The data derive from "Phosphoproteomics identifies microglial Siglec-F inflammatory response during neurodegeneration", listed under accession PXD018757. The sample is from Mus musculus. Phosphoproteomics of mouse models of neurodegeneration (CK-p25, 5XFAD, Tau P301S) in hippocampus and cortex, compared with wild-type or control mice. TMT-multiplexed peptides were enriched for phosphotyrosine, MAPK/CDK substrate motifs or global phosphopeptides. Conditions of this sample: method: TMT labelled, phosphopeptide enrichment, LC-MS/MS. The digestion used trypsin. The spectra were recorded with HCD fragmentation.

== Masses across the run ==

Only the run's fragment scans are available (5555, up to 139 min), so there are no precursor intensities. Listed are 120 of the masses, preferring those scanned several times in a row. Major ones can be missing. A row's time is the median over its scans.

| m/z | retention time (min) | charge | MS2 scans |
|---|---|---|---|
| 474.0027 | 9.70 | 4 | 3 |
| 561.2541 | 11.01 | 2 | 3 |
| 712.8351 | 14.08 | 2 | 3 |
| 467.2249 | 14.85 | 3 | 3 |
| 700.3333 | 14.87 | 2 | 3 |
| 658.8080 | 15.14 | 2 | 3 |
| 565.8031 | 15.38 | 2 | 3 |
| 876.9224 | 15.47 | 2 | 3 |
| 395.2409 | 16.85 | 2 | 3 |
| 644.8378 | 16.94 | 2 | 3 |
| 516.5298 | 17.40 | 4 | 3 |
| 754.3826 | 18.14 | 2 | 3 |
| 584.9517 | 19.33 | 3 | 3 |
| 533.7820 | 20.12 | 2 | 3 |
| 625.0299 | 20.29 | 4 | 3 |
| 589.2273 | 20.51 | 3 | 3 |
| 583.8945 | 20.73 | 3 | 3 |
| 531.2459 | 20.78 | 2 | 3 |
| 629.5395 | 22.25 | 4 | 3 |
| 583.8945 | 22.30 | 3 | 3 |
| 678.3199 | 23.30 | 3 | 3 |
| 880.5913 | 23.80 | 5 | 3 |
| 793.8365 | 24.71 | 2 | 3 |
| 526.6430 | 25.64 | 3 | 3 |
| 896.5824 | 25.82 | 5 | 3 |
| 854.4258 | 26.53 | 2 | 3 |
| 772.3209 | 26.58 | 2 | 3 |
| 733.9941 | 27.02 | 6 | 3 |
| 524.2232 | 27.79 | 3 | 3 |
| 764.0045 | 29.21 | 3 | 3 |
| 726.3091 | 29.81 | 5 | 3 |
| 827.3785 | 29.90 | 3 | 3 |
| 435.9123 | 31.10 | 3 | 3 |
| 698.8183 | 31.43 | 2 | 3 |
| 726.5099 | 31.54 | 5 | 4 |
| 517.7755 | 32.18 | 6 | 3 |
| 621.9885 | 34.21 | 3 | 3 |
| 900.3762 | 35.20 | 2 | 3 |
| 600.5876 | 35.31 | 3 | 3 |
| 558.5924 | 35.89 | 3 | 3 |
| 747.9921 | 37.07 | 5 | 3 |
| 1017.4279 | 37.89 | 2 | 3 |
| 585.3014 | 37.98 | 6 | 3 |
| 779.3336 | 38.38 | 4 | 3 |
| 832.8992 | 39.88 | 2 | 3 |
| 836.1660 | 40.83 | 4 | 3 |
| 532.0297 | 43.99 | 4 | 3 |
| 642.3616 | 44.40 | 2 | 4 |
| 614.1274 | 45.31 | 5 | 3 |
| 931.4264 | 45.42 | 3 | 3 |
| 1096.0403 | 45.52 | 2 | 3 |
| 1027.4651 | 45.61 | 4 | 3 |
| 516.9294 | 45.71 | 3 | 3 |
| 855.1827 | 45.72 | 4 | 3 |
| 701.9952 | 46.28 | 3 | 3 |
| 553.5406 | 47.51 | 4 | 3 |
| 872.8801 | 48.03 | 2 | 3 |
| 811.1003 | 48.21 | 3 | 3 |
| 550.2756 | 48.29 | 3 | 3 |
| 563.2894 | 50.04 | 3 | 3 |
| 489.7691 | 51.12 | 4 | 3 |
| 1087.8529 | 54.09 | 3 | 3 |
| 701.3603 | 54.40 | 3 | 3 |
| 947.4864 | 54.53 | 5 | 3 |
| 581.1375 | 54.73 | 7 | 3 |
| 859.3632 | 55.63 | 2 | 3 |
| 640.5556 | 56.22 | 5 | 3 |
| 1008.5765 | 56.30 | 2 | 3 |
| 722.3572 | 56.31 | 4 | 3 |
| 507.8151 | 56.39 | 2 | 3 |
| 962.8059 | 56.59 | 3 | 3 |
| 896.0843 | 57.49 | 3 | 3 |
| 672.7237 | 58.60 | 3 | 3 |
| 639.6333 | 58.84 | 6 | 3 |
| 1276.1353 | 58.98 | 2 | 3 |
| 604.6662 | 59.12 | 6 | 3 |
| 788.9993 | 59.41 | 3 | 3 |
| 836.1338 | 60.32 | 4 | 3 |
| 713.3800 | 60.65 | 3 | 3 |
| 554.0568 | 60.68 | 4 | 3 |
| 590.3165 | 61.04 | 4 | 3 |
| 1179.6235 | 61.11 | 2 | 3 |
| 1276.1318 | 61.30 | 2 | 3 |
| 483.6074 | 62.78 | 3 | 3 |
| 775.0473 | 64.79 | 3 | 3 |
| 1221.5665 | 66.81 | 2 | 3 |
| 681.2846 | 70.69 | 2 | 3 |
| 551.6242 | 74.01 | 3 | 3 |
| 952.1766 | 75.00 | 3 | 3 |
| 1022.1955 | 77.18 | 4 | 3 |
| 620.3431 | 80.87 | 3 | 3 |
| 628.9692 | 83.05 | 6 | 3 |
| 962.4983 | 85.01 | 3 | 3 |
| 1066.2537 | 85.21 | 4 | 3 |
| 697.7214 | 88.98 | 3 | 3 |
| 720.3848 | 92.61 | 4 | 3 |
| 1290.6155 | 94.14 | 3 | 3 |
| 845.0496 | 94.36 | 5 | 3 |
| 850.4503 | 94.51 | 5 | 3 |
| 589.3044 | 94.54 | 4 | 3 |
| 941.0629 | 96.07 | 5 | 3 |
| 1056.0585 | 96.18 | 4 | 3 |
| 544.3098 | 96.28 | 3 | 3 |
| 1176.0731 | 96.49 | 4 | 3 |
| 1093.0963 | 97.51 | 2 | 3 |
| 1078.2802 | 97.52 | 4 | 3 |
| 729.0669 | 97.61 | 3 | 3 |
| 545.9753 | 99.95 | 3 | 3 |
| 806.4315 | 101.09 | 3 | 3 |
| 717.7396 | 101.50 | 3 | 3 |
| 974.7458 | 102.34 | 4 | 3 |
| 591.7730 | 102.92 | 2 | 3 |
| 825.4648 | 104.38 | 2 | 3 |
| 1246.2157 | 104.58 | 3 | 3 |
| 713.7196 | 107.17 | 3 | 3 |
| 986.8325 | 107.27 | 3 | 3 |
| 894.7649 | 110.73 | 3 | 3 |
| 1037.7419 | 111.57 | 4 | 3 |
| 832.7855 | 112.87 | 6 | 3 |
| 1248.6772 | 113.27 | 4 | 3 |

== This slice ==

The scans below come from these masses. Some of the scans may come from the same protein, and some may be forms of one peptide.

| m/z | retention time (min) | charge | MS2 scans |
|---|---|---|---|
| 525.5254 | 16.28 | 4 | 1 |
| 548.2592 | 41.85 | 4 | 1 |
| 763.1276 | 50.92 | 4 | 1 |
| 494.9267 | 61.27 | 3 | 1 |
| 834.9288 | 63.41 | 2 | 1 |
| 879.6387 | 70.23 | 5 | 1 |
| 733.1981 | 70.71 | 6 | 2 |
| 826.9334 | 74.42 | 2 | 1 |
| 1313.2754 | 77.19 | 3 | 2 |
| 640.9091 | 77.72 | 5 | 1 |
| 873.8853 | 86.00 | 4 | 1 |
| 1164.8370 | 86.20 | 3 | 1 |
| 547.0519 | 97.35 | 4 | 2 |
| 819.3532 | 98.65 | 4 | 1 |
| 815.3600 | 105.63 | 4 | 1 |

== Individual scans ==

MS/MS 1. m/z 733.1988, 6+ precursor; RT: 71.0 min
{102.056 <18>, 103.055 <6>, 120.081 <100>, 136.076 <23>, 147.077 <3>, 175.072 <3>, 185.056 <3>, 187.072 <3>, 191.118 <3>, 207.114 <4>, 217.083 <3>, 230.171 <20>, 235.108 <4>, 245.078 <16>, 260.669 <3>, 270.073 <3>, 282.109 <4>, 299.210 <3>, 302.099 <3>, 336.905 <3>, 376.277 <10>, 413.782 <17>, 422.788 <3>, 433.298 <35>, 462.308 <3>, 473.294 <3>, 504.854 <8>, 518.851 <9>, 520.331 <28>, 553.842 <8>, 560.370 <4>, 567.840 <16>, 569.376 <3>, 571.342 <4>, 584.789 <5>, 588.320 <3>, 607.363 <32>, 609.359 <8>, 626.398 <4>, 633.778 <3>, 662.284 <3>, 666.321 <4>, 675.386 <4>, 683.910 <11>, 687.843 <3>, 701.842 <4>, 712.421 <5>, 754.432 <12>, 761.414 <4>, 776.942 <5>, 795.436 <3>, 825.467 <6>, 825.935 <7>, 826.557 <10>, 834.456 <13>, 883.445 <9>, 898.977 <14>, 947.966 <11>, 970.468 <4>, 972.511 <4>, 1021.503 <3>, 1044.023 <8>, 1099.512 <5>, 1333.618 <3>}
Proposed peptides:
1. [TMT6plex]-VK[TMT6plex]AS[Phospho]PITNDGEDEFVPS[Phospho]DGLDK[TMT6plex]DEYAFSSGK[TMT6plex] (70%)
2. [TMT6plex]-VK[TMT6plex]AS[Phospho]PITNDGEDEFVPSDGLDK[TMT6plex]DEY[Phospho]AFSSGK[TMT6plex] (30%)
Localization is not certain.
Protein: DNA topoisomerase 2-beta (Top2b, Q64511)
Fragment assignments, taking the likeliest candidate:
{102.056 <18> "E immonium", 103.055 <6> "n/a", 120.081 <100> "F immonium", 136.076 <23> "Y immonium", 147.077 <3> "internal SS-CO", 175.072 <3> "internal SS", 185.056 <3> "n/a", 187.072 <3> "internal GE", 191.118 <3> "n/a", 207.114 <4> "internal YA-CO", 217.083 <3> "internal ED-CO", 230.171 <20> "tag ion", 235.108 <4> "internal YA", 245.078 <16> "internal ED", 260.669 <3> "y3 2+", 270.073 <3> "n/a", 282.109 <4> "n/a", 299.210 <3> "n/a", 302.099 <3> "internal DGE", 336.905 <3> "n/a", 376.277 <10> "y1", 413.782 <17> "b4-H3PO4 2+", 422.788 <3> "n/a", 433.298 <35> "y2", 462.308 <3> "b5-H3PO4 2+", 473.294 <3> "internal DK[TMT6plex]", 504.854 <8> "n/a", 518.851 <9> "b6-H3PO4 2+", 520.331 <28> "y3", 553.842 <8> "n/a", 560.370 <4> "n/a", 567.840 <16> "b6 2+", 569.376 <3> "b7-H3PO4 2+", 571.342 <4> "n/a", 584.789 <5> "n/a", 588.320 <3> "internal DK[TMT6plex]D", 607.363 <32> "y4", 609.359 <8> "b7-H2O 2+", 626.398 <4> "b8-H3PO4 2+", 633.778 <3> "n/a", 662.284 <3> "n/a", 666.321 <4> "n/a", 675.386 <4> "b8 2+", 683.910 <11> "b9-H3PO4 2+", 687.843 <3> "n/a", 701.842 <4> "n/a", 712.421 <5> "b10-H3PO4 2+", 754.432 <12> "y5", 761.414 <4> "b10 2+", 776.942 <5> "b11-H3PO4 2+", 795.436 <3> "y10 2+", 825.467 <6> "y6", 825.935 <7> "b11 2+", 826.557 <10> "b4-H3PO4", 834.456 <13> "b12-H3PO4 2+", 883.445 <9> "b12 2+", 898.977 <14> "b13-H3PO4 2+", 947.966 <11> "b13 2+", 970.468 <4> "n/a", 972.511 <4> "b14-H3PO4 2+", 1021.503 <3> "b14 2+", 1044.023 <8> "n/a", 1099.512 <5> "n/a", 1333.618 <3> "n/a"}

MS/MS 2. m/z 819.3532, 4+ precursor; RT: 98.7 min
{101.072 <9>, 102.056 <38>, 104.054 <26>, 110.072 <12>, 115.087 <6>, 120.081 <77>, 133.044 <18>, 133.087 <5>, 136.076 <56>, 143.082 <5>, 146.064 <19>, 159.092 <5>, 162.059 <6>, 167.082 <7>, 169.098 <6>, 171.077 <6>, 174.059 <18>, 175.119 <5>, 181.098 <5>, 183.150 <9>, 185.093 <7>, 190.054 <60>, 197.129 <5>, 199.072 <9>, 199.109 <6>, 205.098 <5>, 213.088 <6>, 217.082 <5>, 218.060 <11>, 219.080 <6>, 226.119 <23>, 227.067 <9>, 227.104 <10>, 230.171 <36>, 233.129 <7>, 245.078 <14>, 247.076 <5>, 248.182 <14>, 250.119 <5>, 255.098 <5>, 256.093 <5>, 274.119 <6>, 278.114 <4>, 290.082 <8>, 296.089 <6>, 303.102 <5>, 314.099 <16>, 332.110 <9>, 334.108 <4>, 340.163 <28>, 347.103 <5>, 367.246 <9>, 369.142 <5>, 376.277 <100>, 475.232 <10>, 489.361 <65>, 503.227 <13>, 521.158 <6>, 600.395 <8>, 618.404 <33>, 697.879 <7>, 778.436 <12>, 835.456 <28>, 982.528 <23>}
Proposed peptides:
1. [Acetyl]-MEDSM[Oxidation]DMDMS[Phospho]PLRPQNYLFGC[Carbamidomethyl]ELK[TMT6plex] (20%)
2. [Acetyl]-MEDSMDMDM[Oxidation]S[Phospho]PLRPQNYLFGC[Carbamidomethyl]ELK[TMT6plex] (20%)
3. [Acetyl]-MEDSMDM[Oxidation]DMS[Phospho]PLRPQNYLFGC[Carbamidomethyl]ELK[TMT6plex] (20%)
4. [Acetyl]-M[Oxidation]EDSMDMDMS[Phospho]PLRPQNYLFGC[Carbamidomethyl]ELK[TMT6plex] (20%)
Localization is not certain.
Protein: Nucleophosmin (Npm1, Q61937), if the peptide is right
Fragment assignments, taking the likeliest candidate:
{101.072 <9> "Q immonium", 102.056 <38> "E immonium", 104.054 <26> "M immonium", 110.072 <12> "n/a", 115.087 <6> "n/a", 120.081 <77> "F immonium", 133.044 <18> "C(cam) immonium", 133.087 <5> "n/a", 136.076 <56> "Y immonium", 143.082 <5> "n/a", 146.064 <19> "a1", 159.092 <5> "n/a", 162.059 <6> "n/a", 167.082 <7> "n/a", 169.098 <6> "n/a", 171.077 <6> "n/a", 174.059 <18> "b1", 175.119 <5> "n/a", 181.098 <5> "n/a", 183.150 <9> "n/a", 185.093 <7> "n/a", 190.054 <60> "n/a", 197.129 <5> "n/a", 199.072 <9> "n/a", 199.109 <6> "n/a", 205.098 <5> "internal FG", 213.088 <6> "n/a", 217.082 <5> "internal ED-CO", 218.060 <11> "internal GC[Carbamidomethyl]", 219.080 <6> "internal DM-CO", 226.119 <23> "internal PQ", 227.067 <9> "internal ED-H2O", 227.104 <10> "n/a", 230.171 <36> "tag ion", 233.129 <7> "n/a", 245.078 <14> "internal ED", 247.076 <5> "internal DM", 248.182 <14> "n/a", 250.119 <5> "internal NY-CO", 255.098 <5> "n/a", 256.093 <5> "n/a", 274.119 <6> "n/a", 278.114 <4> "internal NY", 290.082 <8> "internal C[Carbamidomethyl]E", 296.089 <6> "n/a", 303.102 <5> "b2", 314.099 <16> "internal EDS-H2O", 332.110 <9> "internal EDS", 334.108 <4> "n/a", 340.163 <28> "internal PQN", 347.103 <5> "internal GC[Carbamidomethyl]E", 367.246 <9> "internal PLR", 369.142 <5> "n/a", 376.277 <100> "y1", 475.232 <10> "n/a", 489.361 <65> "y2", 503.227 <13> "internal PQNY", 521.158 <6> "n/a", 600.395 <8> "y3-H2O", 618.404 <33> "y3", 697.879 <7> "n/a", 778.436 <12> "y4", 835.456 <28> "y5", 982.528 <23> "y6"}

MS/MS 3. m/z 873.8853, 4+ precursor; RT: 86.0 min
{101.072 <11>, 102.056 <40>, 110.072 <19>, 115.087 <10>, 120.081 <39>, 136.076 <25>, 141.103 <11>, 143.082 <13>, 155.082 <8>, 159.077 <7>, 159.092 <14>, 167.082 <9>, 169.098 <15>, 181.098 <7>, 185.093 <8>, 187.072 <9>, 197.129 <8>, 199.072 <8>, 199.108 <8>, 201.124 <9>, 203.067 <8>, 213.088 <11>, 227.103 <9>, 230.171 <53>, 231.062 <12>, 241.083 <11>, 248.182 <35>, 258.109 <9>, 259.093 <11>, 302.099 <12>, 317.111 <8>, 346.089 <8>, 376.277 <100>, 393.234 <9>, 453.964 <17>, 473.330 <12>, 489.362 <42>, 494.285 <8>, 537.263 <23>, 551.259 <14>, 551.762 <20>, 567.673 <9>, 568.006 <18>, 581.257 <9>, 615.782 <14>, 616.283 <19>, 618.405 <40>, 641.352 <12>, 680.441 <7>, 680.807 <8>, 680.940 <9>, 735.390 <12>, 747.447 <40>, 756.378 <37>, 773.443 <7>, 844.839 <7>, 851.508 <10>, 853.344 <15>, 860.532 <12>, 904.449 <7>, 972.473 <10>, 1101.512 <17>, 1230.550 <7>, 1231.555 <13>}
Proposed peptides:
1. [TMT6plex]-YTFDFS[Phospho]EEEDDDAAAADDSNDLEELK[TMT6plex] (90%)
Protein: DNA topoisomerase 2-beta (Top2b, Q64511)
Fragment assignments:
{101.072 <11> "n/a", 102.056 <40> "E immonium", 110.072 <19> "n/a", 115.087 <10> "n/a", 120.081 <39> "F immonium", 136.076 <25> "Y immonium", 141.103 <11> "n/a", 143.082 <13> "n/a", 155.082 <8> "n/a", 159.077 <7> "n/a", 159.092 <14> "n/a", 167.082 <9> "n/a", 169.098 <15> "n/a", 181.098 <7> "n/a", 185.093 <8> "n/a", 187.072 <9> "n/a", 197.129 <8> "n/a", 199.072 <8> "n/a", 199.108 <8> "n/a", 201.124 <9> "n/a", 203.067 <8> "n/a", 213.088 <11> "n/a", 227.103 <9> "n/a", 230.171 <53> "tag ion", 231.062 <12> "n/a", 241.083 <11> "n/a", 248.182 <35> "n/a", 258.109 <9> "internal DAA", 259.093 <11> "n/a", 302.099 <12> "internal DDA", 317.111 <8> "internal DSN", 346.089 <8> "internal DDD", 376.277 <100> "y1", 393.234 <9> "b1", 453.964 <17> "n/a", 473.330 <12> "n/a", 489.362 <42> "y2", 494.285 <8> "b2", 537.263 <23> "n/a", 551.259 <14> "n/a", 551.762 <20> "n/a", 567.673 <9> "n/a", 568.006 <18> "n/a", 581.257 <9> "n/a", 615.782 <14> "n/a", 616.283 <19> "n/a", 618.405 <40> "y3", 641.352 <12> "b3", 680.441 <7> "n/a", 680.807 <8> "n/a", 680.940 <9> "n/a", 735.390 <12> "n/a", 747.447 <40> "y4", 756.378 <37> "b4", 773.443 <7> "n/a", 844.839 <7> "n/a", 851.508 <10> "n/a", 853.344 <15> "n/a", 860.532 <12> "y5", 904.449 <7> "n/a", 972.473 <10> "b6-H3PO4", 1101.512 <17> "b7-H3PO4", 1230.550 <7> "b8-H3PO4", 1231.555 <13> "n/a"}

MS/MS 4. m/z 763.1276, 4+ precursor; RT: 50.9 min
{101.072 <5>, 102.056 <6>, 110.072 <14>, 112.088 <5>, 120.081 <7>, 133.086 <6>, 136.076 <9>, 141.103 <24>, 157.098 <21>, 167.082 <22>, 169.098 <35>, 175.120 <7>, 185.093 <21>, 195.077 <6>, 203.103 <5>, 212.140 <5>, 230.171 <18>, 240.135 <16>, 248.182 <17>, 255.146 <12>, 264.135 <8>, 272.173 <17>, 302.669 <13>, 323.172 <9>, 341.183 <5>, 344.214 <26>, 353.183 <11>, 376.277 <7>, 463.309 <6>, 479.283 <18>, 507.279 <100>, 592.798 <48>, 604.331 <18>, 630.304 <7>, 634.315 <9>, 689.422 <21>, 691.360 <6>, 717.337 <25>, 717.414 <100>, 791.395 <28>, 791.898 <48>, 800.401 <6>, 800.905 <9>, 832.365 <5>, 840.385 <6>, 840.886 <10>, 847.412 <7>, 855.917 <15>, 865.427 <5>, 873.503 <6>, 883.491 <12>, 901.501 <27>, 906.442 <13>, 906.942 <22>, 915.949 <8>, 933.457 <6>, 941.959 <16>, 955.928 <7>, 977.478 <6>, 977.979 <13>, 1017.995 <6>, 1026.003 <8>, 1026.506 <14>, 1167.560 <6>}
Proposed peptides:
1. [TMT6plex]-NYPLPSPAATEGGSLT[Phospho]PVRDSPC[Carbamidomethyl]TPR (95%)
Protein: Regulatory-associated protein of mTOR (Rptor, Q8K4Q0)
Fragment assignments:
{101.072 <5> "n/a", 102.056 <6> "E immonium", 110.072 <14> "n/a", 112.088 <5> "R-NH3 immonium", 120.081 <7> "n/a", 133.086 <6> "n/a", 136.076 <9> "Y immonium", 141.103 <24> "internal PA-CO", 157.098 <21> "internal PS-CO", 167.082 <22> "internal PS-H2O", 169.098 <35> "internal PA", 175.120 <7> "y1", 185.093 <21> "internal PS", 195.077 <6> "n/a", 203.103 <5> "n/a", 212.140 <5> "n/a", 230.171 <18> "tag ion", 240.135 <16> "internal PAA", 248.182 <17> "n/a", 255.146 <12> "y2-NH3", 264.135 <8> "n/a", 272.173 <17> "y2", 302.669 <13> "n/a", 323.172 <9> "n/a", 341.183 <5> "internal PAAT", 344.214 <26> "b1", 353.183 <11> "internal PSPA", 376.277 <7> "n/a", 463.309 <6> "n/a", 479.283 <18> "a2", 507.279 <100> "b2", 592.798 <48> "y10 2+", 604.331 <18> "b3", 630.304 <7> "y5", 634.315 <9> "y11-H3PO4 2+", 689.422 <21> "a4", 691.360 <6> "n/a", 717.337 <25> "y6", 717.414 <100> "b4", 791.395 <28> "y15-H3PO4 2+", 791.898 <48> "y15-H3PO4 2+ isotope", 800.401 <6> "n/a", 800.905 <9> "n/a", 832.365 <5> "y7", 840.385 <6> "y15 2+", 840.886 <10> "y15 2+ isotope", 847.412 <7> "n/a", 855.917 <15> "y16-H3PO4 2+", 865.427 <5> "n/a", 873.503 <6> "a6", 883.491 <12> "b6-H2O", 901.501 <27> "b6", 906.442 <13> "y17-H3PO4 2+", 906.942 <22> "y17-H3PO4 2+ isotope", 915.949 <8> "n/a", 933.457 <6> "n/a", 941.959 <16> "y18-H3PO4 2+", 955.928 <7> "n/a", 977.478 <6> "y19-H3PO4 2+", 977.979 <13> "y19-H3PO4 2+ isotope", 1017.995 <6> "n/a", 1026.003 <8> "y20-H3PO4 2+", 1026.506 <14> "y20-H3PO4 2+ isotope", 1167.560 <6> "y10-NH3"}

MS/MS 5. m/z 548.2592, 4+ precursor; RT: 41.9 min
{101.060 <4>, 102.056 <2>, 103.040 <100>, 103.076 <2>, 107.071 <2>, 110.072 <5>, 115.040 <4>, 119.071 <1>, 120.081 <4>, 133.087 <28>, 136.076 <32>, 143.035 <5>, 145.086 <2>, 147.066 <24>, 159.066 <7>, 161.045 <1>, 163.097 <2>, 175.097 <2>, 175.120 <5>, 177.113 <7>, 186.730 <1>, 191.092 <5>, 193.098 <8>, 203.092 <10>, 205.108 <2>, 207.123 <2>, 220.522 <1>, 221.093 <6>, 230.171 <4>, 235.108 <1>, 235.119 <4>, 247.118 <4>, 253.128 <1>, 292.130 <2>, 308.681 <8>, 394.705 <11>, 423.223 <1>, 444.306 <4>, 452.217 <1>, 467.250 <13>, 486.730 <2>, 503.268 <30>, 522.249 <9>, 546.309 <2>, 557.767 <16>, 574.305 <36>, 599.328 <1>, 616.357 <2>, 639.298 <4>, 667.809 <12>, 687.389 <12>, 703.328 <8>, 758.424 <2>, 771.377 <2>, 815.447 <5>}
Proposed peptides:
1. [TMT6plex]-SADALAGYAAS[Phospho]DGDGDRLR (99%)
Protein: Brain-enriched guanylate kinase-associated protein (Begain, Q68EF6)
Fragment assignments:
{101.060 <4> "n/a", 102.056 <2> "n/a", 103.040 <100> "n/a", 103.076 <2> "n/a", 107.071 <2> "n/a", 110.072 <5> "n/a", 115.040 <4> "n/a", 119.071 <1> "n/a", 120.081 <4> "n/a", 133.087 <28> "n/a", 136.076 <32> "Y immonium", 143.035 <5> "n/a", 145.086 <2> "n/a", 147.066 <24> "n/a", 159.066 <7> "n/a", 161.045 <1> "n/a", 163.097 <2> "n/a", 175.097 <2> "n/a", 175.120 <5> "y1", 177.113 <7> "n/a", 186.730 <1> "n/a", 191.092 <5> "n/a", 193.098 <8> "internal GY-CO", 203.092 <10> "n/a", 205.108 <2> "n/a", 207.123 <2> "n/a", 220.522 <1> "n/a", 221.093 <6> "internal GY", 230.171 <4> "tag ion", 235.108 <1> "internal YA", 235.119 <4> "n/a", 247.118 <4> "n/a", 253.128 <1> "n/a", 292.130 <2> "internal AGY", 308.681 <8> "y5 2+", 394.705 <11> "y7 2+", 423.223 <1> "n/a", 444.306 <4> "y3", 452.217 <1> "y8 2+", 467.250 <13> "n/a", 486.730 <2> "y9-H3PO4 2+", 503.268 <30> "b3", 522.249 <9> "y10-H3PO4 2+", 546.309 <2> "a4", 557.767 <16> "y11-H3PO4 2+", 574.305 <36> "b4", 599.328 <1> "y5-NH3", 616.357 <2> "y5", 639.298 <4> "y12-H3PO4 2+", 667.809 <12> "y13-H3PO4 2+", 687.389 <12> "b5", 703.328 <8> "y14-H3PO4 2+", 758.424 <2> "b6", 771.377 <2> "y7-NH3", 815.447 <5> "b7"}

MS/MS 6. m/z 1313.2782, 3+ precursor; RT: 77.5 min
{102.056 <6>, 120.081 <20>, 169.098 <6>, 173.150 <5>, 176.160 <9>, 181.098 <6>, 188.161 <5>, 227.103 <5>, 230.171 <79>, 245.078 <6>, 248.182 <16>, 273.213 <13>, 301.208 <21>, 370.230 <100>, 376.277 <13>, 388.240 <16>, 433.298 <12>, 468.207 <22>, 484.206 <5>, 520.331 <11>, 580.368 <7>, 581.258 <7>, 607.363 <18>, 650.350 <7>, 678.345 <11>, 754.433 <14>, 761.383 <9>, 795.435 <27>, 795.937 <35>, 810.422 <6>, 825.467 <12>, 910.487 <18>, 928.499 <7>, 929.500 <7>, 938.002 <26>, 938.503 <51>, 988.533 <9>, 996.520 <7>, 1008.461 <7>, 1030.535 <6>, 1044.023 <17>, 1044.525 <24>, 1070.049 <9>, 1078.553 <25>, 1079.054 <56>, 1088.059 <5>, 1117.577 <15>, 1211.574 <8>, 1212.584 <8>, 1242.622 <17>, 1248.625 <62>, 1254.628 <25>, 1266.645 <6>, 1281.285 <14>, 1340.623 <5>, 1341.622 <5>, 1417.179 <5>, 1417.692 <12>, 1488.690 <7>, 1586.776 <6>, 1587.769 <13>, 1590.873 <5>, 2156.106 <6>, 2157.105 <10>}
Proposed peptides:
1. [TMT6plex]-AS[Phospho]PITNDGEDEFVPS[Phospho]DGLDK[TMT6plex]DEYAFSSGK[TMT6plex] (99%)
Protein: DNA topoisomerase 2-beta (Top2b, Q64511)
Fragment assignments:
{102.056 <6> "E immonium", 120.081 <20> "F immonium", 169.098 <6> "n/a", 173.150 <5> "n/a", 176.160 <9> "n/a", 181.098 <6> "n/a", 188.161 <5> "n/a", 227.103 <5> "n/a", 230.171 <79> "tag ion", 245.078 <6> "internal ED", 248.182 <16> "n/a", 273.213 <13> "a1", 301.208 <21> "b1", 370.230 <100> "b2-H3PO4", 376.277 <13> "y1", 388.240 <16> "n/a", 433.298 <12> "y2", 468.207 <22> "b2", 484.206 <5> "n/a", 520.331 <11> "y3", 580.368 <7> "b4-H3PO4", 581.258 <7> "n/a", 607.363 <18> "y4", 650.350 <7> "a4", 678.345 <11> "b4", 754.433 <14> "y5", 761.383 <9> "b5-H2O", 795.435 <27> "y10 2+", 795.937 <35> "y10 2+ isotope", 810.422 <6> "n/a", 825.467 <12> "y6", 910.487 <18> "b7-H3PO4", 928.499 <7> "n/a", 929.500 <7> "n/a", 938.002 <26> "y13 2+", 938.503 <51> "y13 2+ isotope", 988.533 <9> "y7", 996.520 <7> "n/a", 1008.461 <7> "b7", 1030.535 <6> "n/a", 1044.023 <17> "n/a", 1044.525 <24> "n/a", 1070.049 <9> "n/a", 1078.553 <25> "y16-H3PO4 2+", 1079.054 <56> "y16-H3PO4 2+ isotope", 1088.059 <5> "n/a", 1117.577 <15> "y8", 1211.574 <8> "b10-H3PO4", 1212.584 <8> "b10-H3PO4 isotope", 1242.622 <17> "n/a", 1248.625 <62> "n/a", 1254.628 <25> "n/a", 1266.645 <6> "n/a", 1281.285 <14> "n/a", 1340.623 <5> "b11-H3PO4", 1341.622 <5> "b11-H3PO4 isotope", 1417.179 <5> "n/a", 1417.692 <12> "n/a", 1488.690 <7> "n/a", 1586.776 <6> "n/a", 1587.769 <13> "n/a", 1590.873 <5> "n/a", 2156.106 <6> "y16-H3PO4", 2157.105 <10> "y16-H3PO4 isotope"}

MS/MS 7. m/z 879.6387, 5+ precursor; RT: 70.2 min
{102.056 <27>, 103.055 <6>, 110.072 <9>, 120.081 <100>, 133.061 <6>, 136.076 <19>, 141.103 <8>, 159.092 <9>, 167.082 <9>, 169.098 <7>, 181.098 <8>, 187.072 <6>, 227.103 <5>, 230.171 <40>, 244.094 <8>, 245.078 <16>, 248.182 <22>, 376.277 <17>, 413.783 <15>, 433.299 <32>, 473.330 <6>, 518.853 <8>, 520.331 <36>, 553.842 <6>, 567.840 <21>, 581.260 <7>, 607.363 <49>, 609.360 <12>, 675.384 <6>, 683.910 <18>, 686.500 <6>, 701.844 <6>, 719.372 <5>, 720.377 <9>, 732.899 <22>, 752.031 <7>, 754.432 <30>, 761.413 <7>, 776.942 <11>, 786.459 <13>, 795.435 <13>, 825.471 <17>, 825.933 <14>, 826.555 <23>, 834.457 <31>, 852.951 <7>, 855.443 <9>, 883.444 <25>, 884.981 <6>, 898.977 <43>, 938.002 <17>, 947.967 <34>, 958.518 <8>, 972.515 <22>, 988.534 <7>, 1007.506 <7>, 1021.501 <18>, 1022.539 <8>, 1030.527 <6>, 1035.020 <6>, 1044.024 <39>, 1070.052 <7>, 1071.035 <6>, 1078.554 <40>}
Relative to scan 6, the neutral mass is about 456.34 Da heavier. The peaks in common include scan 6's y2, y3, y4, y5, y6, y7, y10 2+ and y13 2+.
Proposed peptides:
1. [TMT6plex]-VK[TMT6plex]AS[Phospho]PITNDGEDEFVPS[Phospho]DGLDK[TMT6plex]DEYAFSSGK[TMT6plex] (99%)
Protein: DNA topoisomerase 2-beta (Top2b, Q64511)
Fragment assignments:
{102.056 <27> "E immonium", 103.055 <6> "n/a", 110.072 <9> "n/a", 120.081 <100> "F immonium", 133.061 <6> "n/a", 136.076 <19> "Y immonium", 141.103 <8> "n/a", 159.092 <9> "n/a", 167.082 <9> "n/a", 169.098 <7> "n/a", 181.098 <8> "n/a", 187.072 <6> "internal GE", 227.103 <5> "n/a", 230.171 <40> "tag ion", 244.094 <8> "n/a", 245.078 <16> "internal ED", 248.182 <22> "n/a", 376.277 <17> "y1", 413.783 <15> "b4-H3PO4 2+", 433.299 <32> "y2", 473.330 <6> "n/a", 518.853 <8> "b6-H3PO4 2+", 520.331 <36> "y3", 553.842 <6> "n/a", 567.840 <21> "b6 2+", 581.260 <7> "n/a", 607.363 <49> "y4", 609.360 <12> "b7-H2O 2+", 675.384 <6> "b8 2+", 683.910 <18> "b9-H3PO4 2+", 686.500 <6> "b2", 701.844 <6> "n/a", 719.372 <5> "n/a", 720.377 <9> "n/a", 732.899 <22> "b9 2+", 752.031 <7> "y16 3+", 754.432 <30> "y5", 761.413 <7> "b10 2+", 776.942 <11> "b11-H3PO4 2+", 786.459 <13> "n/a", 795.435 <13> "y10 2+", 825.471 <17> "y6", 825.933 <14> "b11 2+", 826.555 <23> "b4-H3PO4", 834.457 <31> "b12-H3PO4 2+", 852.951 <7> "y11 2+", 855.443 <9> "n/a", 883.444 <25> "b12 2+", 884.981 <6> "n/a", 898.977 <43> "b13-H3PO4 2+", 938.002 <17> "y13 2+", 947.967 <34> "b13 2+", 958.518 <8> "n/a", 972.515 <22> "b14-H3PO4 2+", 988.534 <7> "y7", 1007.506 <7> "n/a", 1021.501 <18> "b14 2+", 1022.539 <8> "n/a", 1030.527 <6> "n/a", 1035.020 <6> "n/a", 1044.024 <39> "n/a", 1070.052 <7> "n/a", 1071.035 <6> "b15 2+", 1078.554 <40> "y16-H3PO4 2+"}

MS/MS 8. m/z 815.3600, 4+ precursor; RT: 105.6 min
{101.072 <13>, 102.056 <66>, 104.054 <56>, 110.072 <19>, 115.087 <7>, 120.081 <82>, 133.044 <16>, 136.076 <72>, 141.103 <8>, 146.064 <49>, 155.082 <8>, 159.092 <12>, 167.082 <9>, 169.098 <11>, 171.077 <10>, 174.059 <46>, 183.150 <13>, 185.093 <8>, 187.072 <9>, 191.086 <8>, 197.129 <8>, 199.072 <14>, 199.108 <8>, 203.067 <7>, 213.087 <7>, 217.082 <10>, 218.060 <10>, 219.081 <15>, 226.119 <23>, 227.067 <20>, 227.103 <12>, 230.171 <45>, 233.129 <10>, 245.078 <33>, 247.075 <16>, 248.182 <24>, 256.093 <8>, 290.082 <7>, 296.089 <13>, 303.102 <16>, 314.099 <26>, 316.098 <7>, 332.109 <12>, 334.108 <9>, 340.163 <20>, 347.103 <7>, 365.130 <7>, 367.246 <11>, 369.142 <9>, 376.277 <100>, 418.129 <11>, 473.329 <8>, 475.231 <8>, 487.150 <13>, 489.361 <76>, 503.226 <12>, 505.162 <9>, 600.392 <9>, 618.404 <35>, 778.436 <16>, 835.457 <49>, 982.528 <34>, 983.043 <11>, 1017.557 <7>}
Proposed peptides:
1. [Acetyl]-MEDSMDMDMS[Phospho]PLRPQNYLFGC[Carbamidomethyl]ELK[TMT6plex] (80%)
Protein: Nucleophosmin (Npm1, Q61937), if the peptide is right
Fragment assignments:
{101.072 <13> "Q immonium", 102.056 <66> "E immonium", 104.054 <56> "M immonium", 110.072 <19> "n/a", 115.087 <7> "n/a", 120.081 <82> "F immonium", 133.044 <16> "C(cam) immonium", 136.076 <72> "Y immonium", 141.103 <8> "n/a", 146.064 <49> "a1", 155.082 <8> "n/a", 159.092 <12> "n/a", 167.082 <9> "n/a", 169.098 <11> "n/a", 171.077 <10> "n/a", 174.059 <46> "b1", 183.150 <13> "n/a", 185.093 <8> "n/a", 187.072 <9> "n/a", 191.086 <8> "internal SM-CO", 197.129 <8> "n/a", 199.072 <14> "n/a", 199.108 <8> "n/a", 203.067 <7> "internal DS", 213.087 <7> "n/a", 217.082 <10> "internal ED-CO", 218.060 <10> "internal GC[Carbamidomethyl]", 219.081 <15> "internal SM", 226.119 <23> "internal PQ", 227.067 <20> "internal ED-H2O", 227.103 <12> "n/a", 230.171 <45> "tag ion", 233.129 <10> "n/a", 245.078 <33> "internal ED", 247.075 <16> "internal MD", 248.182 <24> "n/a", 256.093 <8> "n/a", 290.082 <7> "internal C[Carbamidomethyl]E", 296.089 <13> "n/a", 303.102 <16> "b2", 314.099 <26> "internal EDS-H2O", 316.098 <7> "internal DSM-H2O", 332.109 <12> "internal EDS", 334.108 <9> "internal DSM", 340.163 <20> "internal PQN", 347.103 <7> "internal GC[Carbamidomethyl]E", 365.130 <7> "internal FGC[Carbamidomethyl]", 367.246 <11> "internal PLR", 369.142 <9> "n/a", 376.277 <100> "y1", 418.129 <11> "b3", 473.329 <8> "n/a", 475.231 <8> "n/a", 487.150 <13> "b4-H2O", 489.361 <76> "y2", 503.226 <12> "internal PQNY", 505.162 <9> "b4", 600.392 <9> "y3-H2O", 618.404 <35> "y3", 778.436 <16> "y4", 835.457 <49> "y5", 982.528 <34> "y6", 983.043 <11> "n/a", 1017.557 <7> "n/a"}

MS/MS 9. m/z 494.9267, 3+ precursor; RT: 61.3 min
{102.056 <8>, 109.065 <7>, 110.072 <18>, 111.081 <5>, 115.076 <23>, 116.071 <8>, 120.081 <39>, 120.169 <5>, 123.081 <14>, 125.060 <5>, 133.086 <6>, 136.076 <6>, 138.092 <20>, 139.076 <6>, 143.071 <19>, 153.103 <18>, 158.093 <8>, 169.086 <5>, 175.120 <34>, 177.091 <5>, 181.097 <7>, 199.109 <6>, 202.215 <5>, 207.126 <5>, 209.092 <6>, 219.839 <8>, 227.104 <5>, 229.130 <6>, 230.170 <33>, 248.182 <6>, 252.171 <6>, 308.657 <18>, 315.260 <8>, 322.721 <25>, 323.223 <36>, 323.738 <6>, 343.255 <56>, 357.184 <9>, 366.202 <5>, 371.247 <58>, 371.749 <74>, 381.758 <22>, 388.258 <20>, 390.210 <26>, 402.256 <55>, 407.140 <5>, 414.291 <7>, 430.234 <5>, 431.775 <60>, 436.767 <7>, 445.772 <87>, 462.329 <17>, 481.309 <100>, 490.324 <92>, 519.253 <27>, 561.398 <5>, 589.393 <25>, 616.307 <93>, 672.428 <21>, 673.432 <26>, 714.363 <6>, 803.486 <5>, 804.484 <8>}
Proposed peptides:
1. [TMT6plex]-LFVT[Phospho]PPEGSAR (99%)
Protein: Ensconsin (Map7, O88735)
Fragment assignments:
{102.056 <8> "E immonium", 109.065 <7> "n/a", 110.072 <18> "n/a", 111.081 <5> "n/a", 115.076 <23> "n/a", 116.071 <8> "n/a", 120.081 <39> "F immonium", 120.169 <5> "n/a", 123.081 <14> "n/a", 125.060 <5> "n/a", 133.086 <6> "n/a", 136.076 <6> "n/a", 138.092 <20> "n/a", 139.076 <6> "n/a", 143.071 <19> "n/a", 153.103 <18> "n/a", 158.093 <8> "y1-NH3", 169.086 <5> "n/a", 175.120 <34> "y1", 177.091 <5> "n/a", 181.097 <7> "n/a", 199.109 <6> "n/a", 202.215 <5> "n/a", 207.126 <5> "n/a", 209.092 <6> "n/a", 219.839 <8> "n/a", 227.104 <5> "n/a", 229.130 <6> "y2-NH3", 230.170 <33> "tag ion", 248.182 <6> "n/a", 252.171 <6> "n/a", 308.657 <18> "y6 2+", 315.260 <8> "a1", 322.721 <25> "n/a", 323.223 <36> "n/a", 323.738 <6> "n/a", 343.255 <56> "b1", 357.184 <9> "y7 2+", 366.202 <5> "n/a", 371.247 <58> "n/a", 371.749 <74> "n/a", 381.758 <22> "n/a", 388.258 <20> "n/a", 390.210 <26> "y4", 402.256 <55> "n/a", 407.140 <5> "n/a", 414.291 <7> "n/a", 430.234 <5> "n/a", 431.775 <60> "n/a", 436.767 <7> "n/a", 445.772 <87> "n/a", 462.329 <17> "a2", 481.309 <100> "n/a", 490.324 <92> "b2", 519.253 <27> "y5", 561.398 <5> "a3", 589.393 <25> "b3", 616.307 <93> "y6", 672.428 <21> "b4-H3PO4", 673.432 <26> "n/a", 714.363 <6> "n/a", 803.486 <5> "n/a", 804.484 <8> "n/a"}

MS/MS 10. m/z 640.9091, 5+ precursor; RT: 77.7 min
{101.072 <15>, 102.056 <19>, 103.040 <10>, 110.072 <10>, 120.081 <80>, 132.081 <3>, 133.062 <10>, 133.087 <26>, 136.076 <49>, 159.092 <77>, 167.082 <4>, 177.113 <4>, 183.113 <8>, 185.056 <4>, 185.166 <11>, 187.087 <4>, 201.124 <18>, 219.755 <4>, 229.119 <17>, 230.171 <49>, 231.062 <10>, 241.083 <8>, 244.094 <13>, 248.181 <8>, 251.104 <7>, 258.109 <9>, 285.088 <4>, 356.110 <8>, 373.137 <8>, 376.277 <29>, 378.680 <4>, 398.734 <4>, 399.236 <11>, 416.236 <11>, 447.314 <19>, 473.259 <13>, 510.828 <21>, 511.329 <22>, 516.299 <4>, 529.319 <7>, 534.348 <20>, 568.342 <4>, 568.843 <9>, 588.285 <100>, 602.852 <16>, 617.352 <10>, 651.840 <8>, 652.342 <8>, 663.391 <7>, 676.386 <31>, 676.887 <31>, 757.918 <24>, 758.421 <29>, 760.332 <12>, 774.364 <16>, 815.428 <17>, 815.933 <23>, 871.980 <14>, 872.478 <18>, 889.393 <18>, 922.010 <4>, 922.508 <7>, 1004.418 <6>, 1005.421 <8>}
Proposed peptides:
1. [TMT6plex]-ADGDWDDQEVLDYFS[Phospho]DK[TMT6plex]ESAK[TMT6plex] (99%)
Protein: Bcl-2-associated transcription factor 1 (Bclaf1, Q8K019)
Fragment assignments:
{101.072 <15> "Q immonium", 102.056 <19> "E immonium", 103.040 <10> "n/a", 110.072 <10> "n/a", 120.081 <80> "F immonium", 132.081 <3> "n/a", 133.062 <10> "n/a", 133.087 <26> "n/a", 136.076 <49> "Y immonium", 159.092 <77> "W immonium", 167.082 <4> "n/a", 177.113 <4> "n/a", 183.113 <8> "n/a", 185.056 <4> "n/a", 185.166 <11> "n/a", 187.087 <4> "n/a", 201.124 <18> "internal EV-CO", 219.755 <4> "n/a", 229.119 <17> "internal EV", 230.171 <49> "tag ion", 231.062 <10> "internal DD", 241.083 <8> "n/a", 244.094 <13> "internal DQ", 248.181 <8> "n/a", 251.104 <7> "n/a", 258.109 <9> "internal QE", 285.088 <4> "n/a", 356.110 <8> "n/a", 373.137 <8> "internal DQE", 376.277 <29> "y1", 378.680 <4> "n/a", 398.734 <4> "n/a", 399.236 <11> "n/a", 416.236 <11> "b2", 447.314 <19> "y2", 473.259 <13> "b3", 510.828 <21> "y5 2+", 511.329 <22> "y5 2+ isotope", 516.299 <4> "n/a", 529.319 <7> "n/a", 534.348 <20> "y3", 568.342 <4> "y6 2+", 568.843 <9> "n/a", 588.285 <100> "b4", 602.852 <16> "y7-H3PO4 2+", 617.352 <10> "n/a", 651.840 <8> "y7 2+", 652.342 <8> "y7 2+ isotope", 663.391 <7> "y4", 676.386 <31> "y8-H3PO4 2+", 676.887 <31> "y8-H3PO4 2+ isotope", 757.918 <24> "y9-H3PO4 2+", 758.421 <29> "y9-H3PO4 2+ isotope", 760.332 <12> "n/a", 774.364 <16> "b5", 815.428 <17> "y10-H3PO4 2+", 815.933 <23> "y10-H3PO4 2+ isotope", 871.980 <14> "y11-H3PO4 2+", 872.478 <18> "y11-H3PO4 2+ isotope", 889.393 <18> "b6", 922.010 <4> "n/a", 922.508 <7> "n/a", 1004.418 <6> "b7", 1005.421 <8> "n/a"}

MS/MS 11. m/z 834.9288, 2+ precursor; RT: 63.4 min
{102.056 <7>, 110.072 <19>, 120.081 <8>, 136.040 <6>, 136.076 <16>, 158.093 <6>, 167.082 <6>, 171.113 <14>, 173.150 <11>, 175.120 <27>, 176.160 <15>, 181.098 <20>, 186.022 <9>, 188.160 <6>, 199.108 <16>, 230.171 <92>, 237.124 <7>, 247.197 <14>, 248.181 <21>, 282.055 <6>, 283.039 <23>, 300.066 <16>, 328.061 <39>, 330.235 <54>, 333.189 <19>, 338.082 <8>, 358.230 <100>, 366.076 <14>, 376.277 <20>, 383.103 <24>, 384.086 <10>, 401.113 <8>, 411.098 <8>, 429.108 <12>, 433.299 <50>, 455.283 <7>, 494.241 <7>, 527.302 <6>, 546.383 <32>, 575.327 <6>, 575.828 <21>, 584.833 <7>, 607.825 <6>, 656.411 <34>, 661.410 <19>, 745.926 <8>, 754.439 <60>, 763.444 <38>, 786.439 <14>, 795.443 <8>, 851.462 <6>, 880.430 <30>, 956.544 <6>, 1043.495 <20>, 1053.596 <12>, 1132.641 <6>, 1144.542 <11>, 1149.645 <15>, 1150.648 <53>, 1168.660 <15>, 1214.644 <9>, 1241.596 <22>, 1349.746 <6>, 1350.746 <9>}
Proposed peptides:
1. [TMT6plex]-QPPM[Oxidation]FS[Phospho]PLISAR (90%)
Protein: Intersectin-2 (Itsn2, Q9Z0R6)
Fragment assignments:
{102.056 <7> "n/a", 110.072 <19> "n/a", 120.081 <8> "F immonium", 136.040 <6> "n/a", 136.076 <16> "n/a", 158.093 <6> "y1-NH3", 167.082 <6> "n/a", 171.113 <14> "n/a", 173.150 <11> "n/a", 175.120 <27> "y1", 176.160 <15> "n/a", 181.098 <20> "n/a", 186.022 <9> "n/a", 188.160 <6> "n/a", 199.108 <16> "n/a", 230.171 <92> "tag ion", 237.124 <7> "n/a", 247.197 <14> "n/a", 248.181 <21> "n/a", 282.055 <6> "n/a", 283.039 <23> "n/a", 300.066 <16> "n/a", 328.061 <39> "n/a", 330.235 <54> "a1", 333.189 <19> "y3", 338.082 <8> "n/a", 358.230 <100> "b1", 366.076 <14> "n/a", 376.277 <20> "n/a", 383.103 <24> "n/a", 384.086 <10> "n/a", 401.113 <8> "n/a", 411.098 <8> "n/a", 429.108 <12> "n/a", 433.299 <50> "n/a", 455.283 <7> "b2", 494.241 <7> "n/a", 527.302 <6> "n/a", 546.383 <32> "n/a", 575.327 <6> "n/a", 575.828 <21> "n/a", 584.833 <7> "n/a", 607.825 <6> "n/a", 656.411 <34> "y6", 661.410 <19> "n/a", 745.926 <8> "n/a", 754.439 <60> "n/a", 763.444 <38> "n/a", 786.439 <14> "n/a", 795.443 <8> "n/a", 851.462 <6> "n/a", 880.430 <30> "n/a", 956.544 <6> "n/a", 1043.495 <20> "n/a", 1053.596 <12> "n/a", 1132.641 <6> "n/a", 1144.542 <11> "n/a", 1149.645 <15> "n/a", 1150.648 <53> "n/a", 1168.660 <15> "n/a", 1214.644 <9> "n/a", 1241.596 <22> "n/a", 1349.746 <6> "n/a", 1350.746 <9> "n/a"}

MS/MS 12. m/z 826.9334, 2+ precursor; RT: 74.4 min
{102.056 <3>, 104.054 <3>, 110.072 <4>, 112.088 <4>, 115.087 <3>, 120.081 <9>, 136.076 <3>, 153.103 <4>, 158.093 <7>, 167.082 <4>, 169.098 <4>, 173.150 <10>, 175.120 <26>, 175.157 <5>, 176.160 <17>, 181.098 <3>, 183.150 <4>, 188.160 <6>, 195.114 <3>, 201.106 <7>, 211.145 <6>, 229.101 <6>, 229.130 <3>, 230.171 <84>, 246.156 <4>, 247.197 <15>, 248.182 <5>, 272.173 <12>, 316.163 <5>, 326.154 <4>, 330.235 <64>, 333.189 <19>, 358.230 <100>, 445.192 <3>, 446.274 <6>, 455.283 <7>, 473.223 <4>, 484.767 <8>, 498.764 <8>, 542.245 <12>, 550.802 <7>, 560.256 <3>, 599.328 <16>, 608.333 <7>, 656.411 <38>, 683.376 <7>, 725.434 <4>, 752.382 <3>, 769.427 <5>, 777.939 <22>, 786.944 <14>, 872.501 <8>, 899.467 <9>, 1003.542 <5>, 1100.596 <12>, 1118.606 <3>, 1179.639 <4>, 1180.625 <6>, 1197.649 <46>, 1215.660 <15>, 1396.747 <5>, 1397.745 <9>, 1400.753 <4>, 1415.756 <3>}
Against scan 11, this peptide measures about 15.99 Da lighter. Recurring here: that scan's b1, b2, y1, y3 and y6.
Proposed peptides:
1. [TMT6plex]-QPPMFS[Phospho]PLISAR (99%)
Protein: Intersectin-2 (Itsn2, Q9Z0R6)
Fragment assignments:
{102.056 <3> "n/a", 104.054 <3> "M immonium", 110.072 <4> "n/a", 112.088 <4> "R-NH3 immonium", 115.087 <3> "n/a", 120.081 <9> "F immonium", 136.076 <3> "n/a", 153.103 <4> "n/a", 158.093 <7> "y1-NH3", 167.082 <4> "n/a", 169.098 <4> "n/a", 173.150 <10> "n/a", 175.120 <26> "y1", 175.157 <5> "n/a", 176.160 <17> "n/a", 181.098 <3> "n/a", 183.150 <4> "internal PL-CO", 188.160 <6> "n/a", 195.114 <3> "internal PP", 201.106 <7> "internal PM-CO", 211.145 <6> "internal PL", 229.101 <6> "internal PM", 229.130 <3> "y2-NH3", 230.171 <84> "tag ion", 246.156 <4> "y2", 247.197 <15> "n/a", 248.182 <5> "n/a", 272.173 <12> "n/a", 316.163 <5> "y3-NH3", 326.154 <4> "internal PPM", 330.235 <64> "a1", 333.189 <19> "y3", 358.230 <100> "b1", 445.192 <3> "n/a", 446.274 <6> "y4", 455.283 <7> "b2", 473.223 <4> "internal PPMF", 484.767 <8> "n/a", 498.764 <8> "n/a", 542.245 <12> "n/a", 550.802 <7> "y10-H3PO4 2+", 560.256 <3> "n/a", 599.328 <16> "y11-H3PO4 2+", 608.333 <7> "n/a", 656.411 <38> "y6", 683.376 <7> "b4", 725.434 <4> "y7-H3PO4", 752.382 <3> "n/a", 769.427 <5> "n/a", 777.939 <22> "precursor-H3PO4 2+", 786.944 <14> "n/a", 872.501 <8> "y8-H3PO4", 899.467 <9> "b6-H3PO4", 1003.542 <5> "y9-H3PO4", 1100.596 <12> "y10-H3PO4", 1118.606 <3> "n/a", 1179.639 <4> "n/a", 1180.625 <6> "n/a", 1197.649 <46> "y11-H3PO4", 1215.660 <15> "n/a", 1396.747 <5> "n/a", 1397.745 <9> "n/a", 1400.753 <4> "n/a", 1415.756 <3> "n/a"}

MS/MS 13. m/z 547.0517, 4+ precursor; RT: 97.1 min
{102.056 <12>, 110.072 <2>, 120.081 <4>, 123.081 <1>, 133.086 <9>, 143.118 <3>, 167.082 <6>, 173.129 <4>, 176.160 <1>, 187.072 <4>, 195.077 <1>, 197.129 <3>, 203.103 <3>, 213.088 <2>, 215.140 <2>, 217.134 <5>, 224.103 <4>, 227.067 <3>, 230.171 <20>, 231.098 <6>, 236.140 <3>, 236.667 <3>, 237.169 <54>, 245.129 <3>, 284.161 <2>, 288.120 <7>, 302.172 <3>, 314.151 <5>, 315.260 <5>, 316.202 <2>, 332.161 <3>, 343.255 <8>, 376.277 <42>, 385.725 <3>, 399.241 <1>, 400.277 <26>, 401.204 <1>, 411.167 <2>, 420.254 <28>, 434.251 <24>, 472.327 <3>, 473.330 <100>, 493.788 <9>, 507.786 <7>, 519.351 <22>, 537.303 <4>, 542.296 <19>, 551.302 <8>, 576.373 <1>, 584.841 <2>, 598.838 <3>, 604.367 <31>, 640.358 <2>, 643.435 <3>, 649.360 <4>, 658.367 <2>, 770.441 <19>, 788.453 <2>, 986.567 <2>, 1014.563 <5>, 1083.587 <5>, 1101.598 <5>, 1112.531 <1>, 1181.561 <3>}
Proposed peptides:
1. [TMT6plex]-IGFGPS[Phospho]PFSLTEGLPK[TMT6plex] (99%)
Protein: Neurofilament heavy polypeptide (Nefh, P19246)
Fragment assignments:
{102.056 <12> "E immonium", 110.072 <2> "n/a", 120.081 <4> "F immonium", 123.081 <1> "n/a", 133.086 <9> "n/a", 143.118 <3> "n/a", 167.082 <6> "n/a", 173.129 <4> "n/a", 176.160 <1> "n/a", 187.072 <4> "internal EG", 195.077 <1> "n/a", 197.129 <3> "internal LT-H2O", 203.103 <3> "internal TE-CO", 213.088 <2> "internal TE-H2O", 215.140 <2> "internal LT", 217.134 <5> "internal PF-CO", 224.103 <4> "n/a", 227.067 <3> "n/a", 230.171 <20> "tag ion", 231.098 <6> "internal TE", 236.140 <3> "n/a", 236.667 <3> "n/a", 237.169 <54> "y2 2+", 245.129 <3> "internal PF", 284.161 <2> "internal SLT-H2O", 288.120 <7> "internal TEG", 302.172 <3> "internal SLT", 314.151 <5> "internal PFS-H2O", 315.260 <5> "a1", 316.202 <2> "n/a", 332.161 <3> "internal PFS", 343.255 <8> "b1", 376.277 <42> "y1", 385.725 <3> "n/a", 399.241 <1> "n/a", 400.277 <26> "b2", 401.204 <1> "internal LTEG", 411.167 <2> "n/a", 420.254 <28> "n/a", 434.251 <24> "n/a", 472.327 <3> "n/a", 473.330 <100> "y2", 493.788 <9> "n/a", 507.786 <7> "n/a", 519.351 <22> "a3", 537.303 <4> "n/a", 542.296 <19> "n/a", 551.302 <8> "n/a", 576.373 <1> "a4", 584.841 <2> "n/a", 598.838 <3> "n/a", 604.367 <31> "b4", 640.358 <2> "n/a", 643.435 <3> "y4", 649.360 <4> "n/a", 658.367 <2> "n/a", 770.441 <19> "b6-H3PO4", 788.453 <2> "n/a", 986.567 <2> "n/a", 1014.563 <5> "b8-H3PO4", 1083.587 <5> "n/a", 1101.598 <5> "b9-H3PO4", 1112.531 <1> "b8", 1181.561 <3> "b9-H2O"}

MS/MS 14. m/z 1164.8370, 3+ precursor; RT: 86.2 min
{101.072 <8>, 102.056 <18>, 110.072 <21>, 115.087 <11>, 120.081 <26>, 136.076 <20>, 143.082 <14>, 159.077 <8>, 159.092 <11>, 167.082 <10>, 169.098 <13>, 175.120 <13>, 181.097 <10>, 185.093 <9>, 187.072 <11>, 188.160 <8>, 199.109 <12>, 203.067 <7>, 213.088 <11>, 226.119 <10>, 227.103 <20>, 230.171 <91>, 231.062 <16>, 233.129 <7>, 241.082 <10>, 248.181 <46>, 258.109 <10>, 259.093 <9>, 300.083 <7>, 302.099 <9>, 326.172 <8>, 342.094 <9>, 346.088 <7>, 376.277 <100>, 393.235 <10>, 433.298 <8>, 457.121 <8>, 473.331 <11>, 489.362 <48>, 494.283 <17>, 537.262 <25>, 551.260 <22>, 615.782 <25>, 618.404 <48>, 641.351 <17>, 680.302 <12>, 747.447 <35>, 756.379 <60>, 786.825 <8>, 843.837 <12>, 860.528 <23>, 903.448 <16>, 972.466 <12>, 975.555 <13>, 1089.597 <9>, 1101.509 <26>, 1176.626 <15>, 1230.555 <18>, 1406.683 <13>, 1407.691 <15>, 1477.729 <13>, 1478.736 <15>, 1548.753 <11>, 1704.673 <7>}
The same neutral mass as scan 3, in a different charge state and at about the same time. Recurring here: that scan's b2, b3, b4, y1, y2, y3, y4 and y5.
Proposed peptides:
1. [TMT6plex]-YTFDFS[Phospho]EEEDDDAAAADDSNDLEELK[TMT6plex] (99%)
Protein: DNA topoisomerase 2-beta (Top2b, Q64511)
Fragment assignments:
{101.072 <8> "n/a", 102.056 <18> "E immonium", 110.072 <21> "n/a", 115.087 <11> "internal AA-CO", 120.081 <26> "F immonium", 136.076 <20> "Y immonium", 143.082 <14> "internal AA", 159.077 <8> "internal DA-CO", 159.092 <11> "n/a", 167.082 <10> "n/a", 169.098 <13> "n/a", 175.120 <13> "n/a", 181.097 <10> "n/a", 185.093 <9> "n/a", 187.072 <11> "internal DA", 188.160 <8> "n/a", 199.109 <12> "n/a", 203.067 <7> "internal DS", 213.088 <11> "n/a", 226.119 <10> "n/a", 227.103 <20> "n/a", 230.171 <91> "tag ion", 231.062 <16> "internal DD", 233.129 <7> "n/a", 241.082 <10> "internal EE-H2O", 248.181 <46> "n/a", 258.109 <10> "internal DAA", 259.093 <9> "internal EE", 300.083 <7> "n/a", 302.099 <9> "internal DDA", 326.172 <8> "n/a", 342.094 <9> "n/a", 346.088 <7> "internal DDD", 376.277 <100> "y1", 393.235 <10> "b1", 433.298 <8> "n/a", 457.121 <8> "n/a", 473.331 <11> "n/a", 489.362 <48> "y2", 494.283 <17> "b2", 537.262 <25> "n/a", 551.260 <22> "n/a", 615.782 <25> "n/a", 618.404 <48> "y3", 641.351 <17> "b3", 680.302 <12> "n/a", 747.447 <35> "y4", 756.379 <60> "b4", 786.825 <8> "n/a", 843.837 <12> "n/a", 860.528 <23> "y5", 903.448 <16> "b5", 972.466 <12> "b6-H3PO4", 975.555 <13> "y6", 1089.597 <9> "y7", 1101.509 <26> "b7-H3PO4", 1176.626 <15> "y8", 1230.555 <18> "b8-H3PO4", 1406.683 <13> "y10", 1407.691 <15> "y10 isotope", 1477.729 <13> "y11", 1478.736 <15> "y11 isotope", 1548.753 <11> "y12", 1704.673 <7> "b12-H3PO4"}

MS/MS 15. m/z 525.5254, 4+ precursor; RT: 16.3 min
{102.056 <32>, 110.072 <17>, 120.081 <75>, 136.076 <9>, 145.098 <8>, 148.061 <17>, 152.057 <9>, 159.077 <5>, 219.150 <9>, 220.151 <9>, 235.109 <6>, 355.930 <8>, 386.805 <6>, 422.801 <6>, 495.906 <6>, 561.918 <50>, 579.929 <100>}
Proposed peptides: no reliable match

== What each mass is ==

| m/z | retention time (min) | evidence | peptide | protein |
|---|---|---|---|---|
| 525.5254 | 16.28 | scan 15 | unassigned | - |
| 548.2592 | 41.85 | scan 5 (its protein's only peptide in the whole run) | [TMT6plex]-SADALAGYAAS[Phospho]DGDGDRLR | Begain (rests on one peptide) |
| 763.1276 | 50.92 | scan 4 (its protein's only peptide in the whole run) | [TMT6plex]-NYPLPSPAATEGGSLT[Phospho]PVRDSPC[Carbamidomethyl]TPR | Rptor (rests on one peptide) |
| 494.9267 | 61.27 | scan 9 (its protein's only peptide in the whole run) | [TMT6plex]-LFVT[Phospho]PPEGSAR | Map7 (rests on one peptide) |
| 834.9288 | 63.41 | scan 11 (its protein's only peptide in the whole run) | [TMT6plex]-QPPM[Oxidation]FS[Phospho]PLISAR | Itsn2 (rests on one peptide) |
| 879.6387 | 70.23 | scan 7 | [TMT6plex]-VK[TMT6plex]AS[Phospho]PITNDGEDEFVPS[Phospho]DGLDK[TMT6plex]DEYAFSSGK[TMT6plex] | Top2b |
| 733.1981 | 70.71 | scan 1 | [TMT6plex]-VK[TMT6plex]AS[Phospho]PITNDGEDEFVPS[Phospho]DGLDK[TMT6plex]DEYAFSSGK[TMT6plex] (site uncertain) | Top2b |
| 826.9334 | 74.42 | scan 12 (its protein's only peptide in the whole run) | [TMT6plex]-QPPMFS[Phospho]PLISAR | Itsn2 (rests on one peptide) |
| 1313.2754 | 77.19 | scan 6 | [TMT6plex]-AS[Phospho]PITNDGEDEFVPS[Phospho]DGLDK[TMT6plex]DEYAFSSGK[TMT6plex] | Top2b |
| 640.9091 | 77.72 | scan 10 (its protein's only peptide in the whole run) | [TMT6plex]-ADGDWDDQEVLDYFS[Phospho]DK[TMT6plex]ESAK[TMT6plex] | Bclaf1 (rests on one peptide) |
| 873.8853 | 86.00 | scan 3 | [TMT6plex]-YTFDFS[Phospho]EEEDDDAAAADDSNDLEELK[TMT6plex] | Top2b |
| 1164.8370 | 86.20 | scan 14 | [TMT6plex]-YTFDFS[Phospho]EEEDDDAAAADDSNDLEELK[TMT6plex] | Top2b |
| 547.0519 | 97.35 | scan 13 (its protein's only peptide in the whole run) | [TMT6plex]-IGFGPS[Phospho]PFSLTEGLPK[TMT6plex] | Nefh (rests on one peptide) |
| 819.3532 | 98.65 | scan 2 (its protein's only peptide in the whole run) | [Acetyl]-MEDSM[Oxidation]DMDMS[Phospho]PLRPQNYLFGC[Carbamidomethyl]ELK[TMT6plex] (only a guess) | Npm1, if the peptide is right (rests on one peptide) |
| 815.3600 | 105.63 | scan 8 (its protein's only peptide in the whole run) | [Acetyl]-MEDSMDMDMS[Phospho]PLRPQNYLFGC[Carbamidomethyl]ELK[TMT6plex] (uncertain) | Npm1, if the peptide is right (rests on one peptide) |

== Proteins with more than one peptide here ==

- Scans 1, 3, 6, 7 and 14: 3 peptides of DNA topoisomerase 2-beta (Top2b, Q64511). These scans cover residues 1358-1414 of its 1612 residues.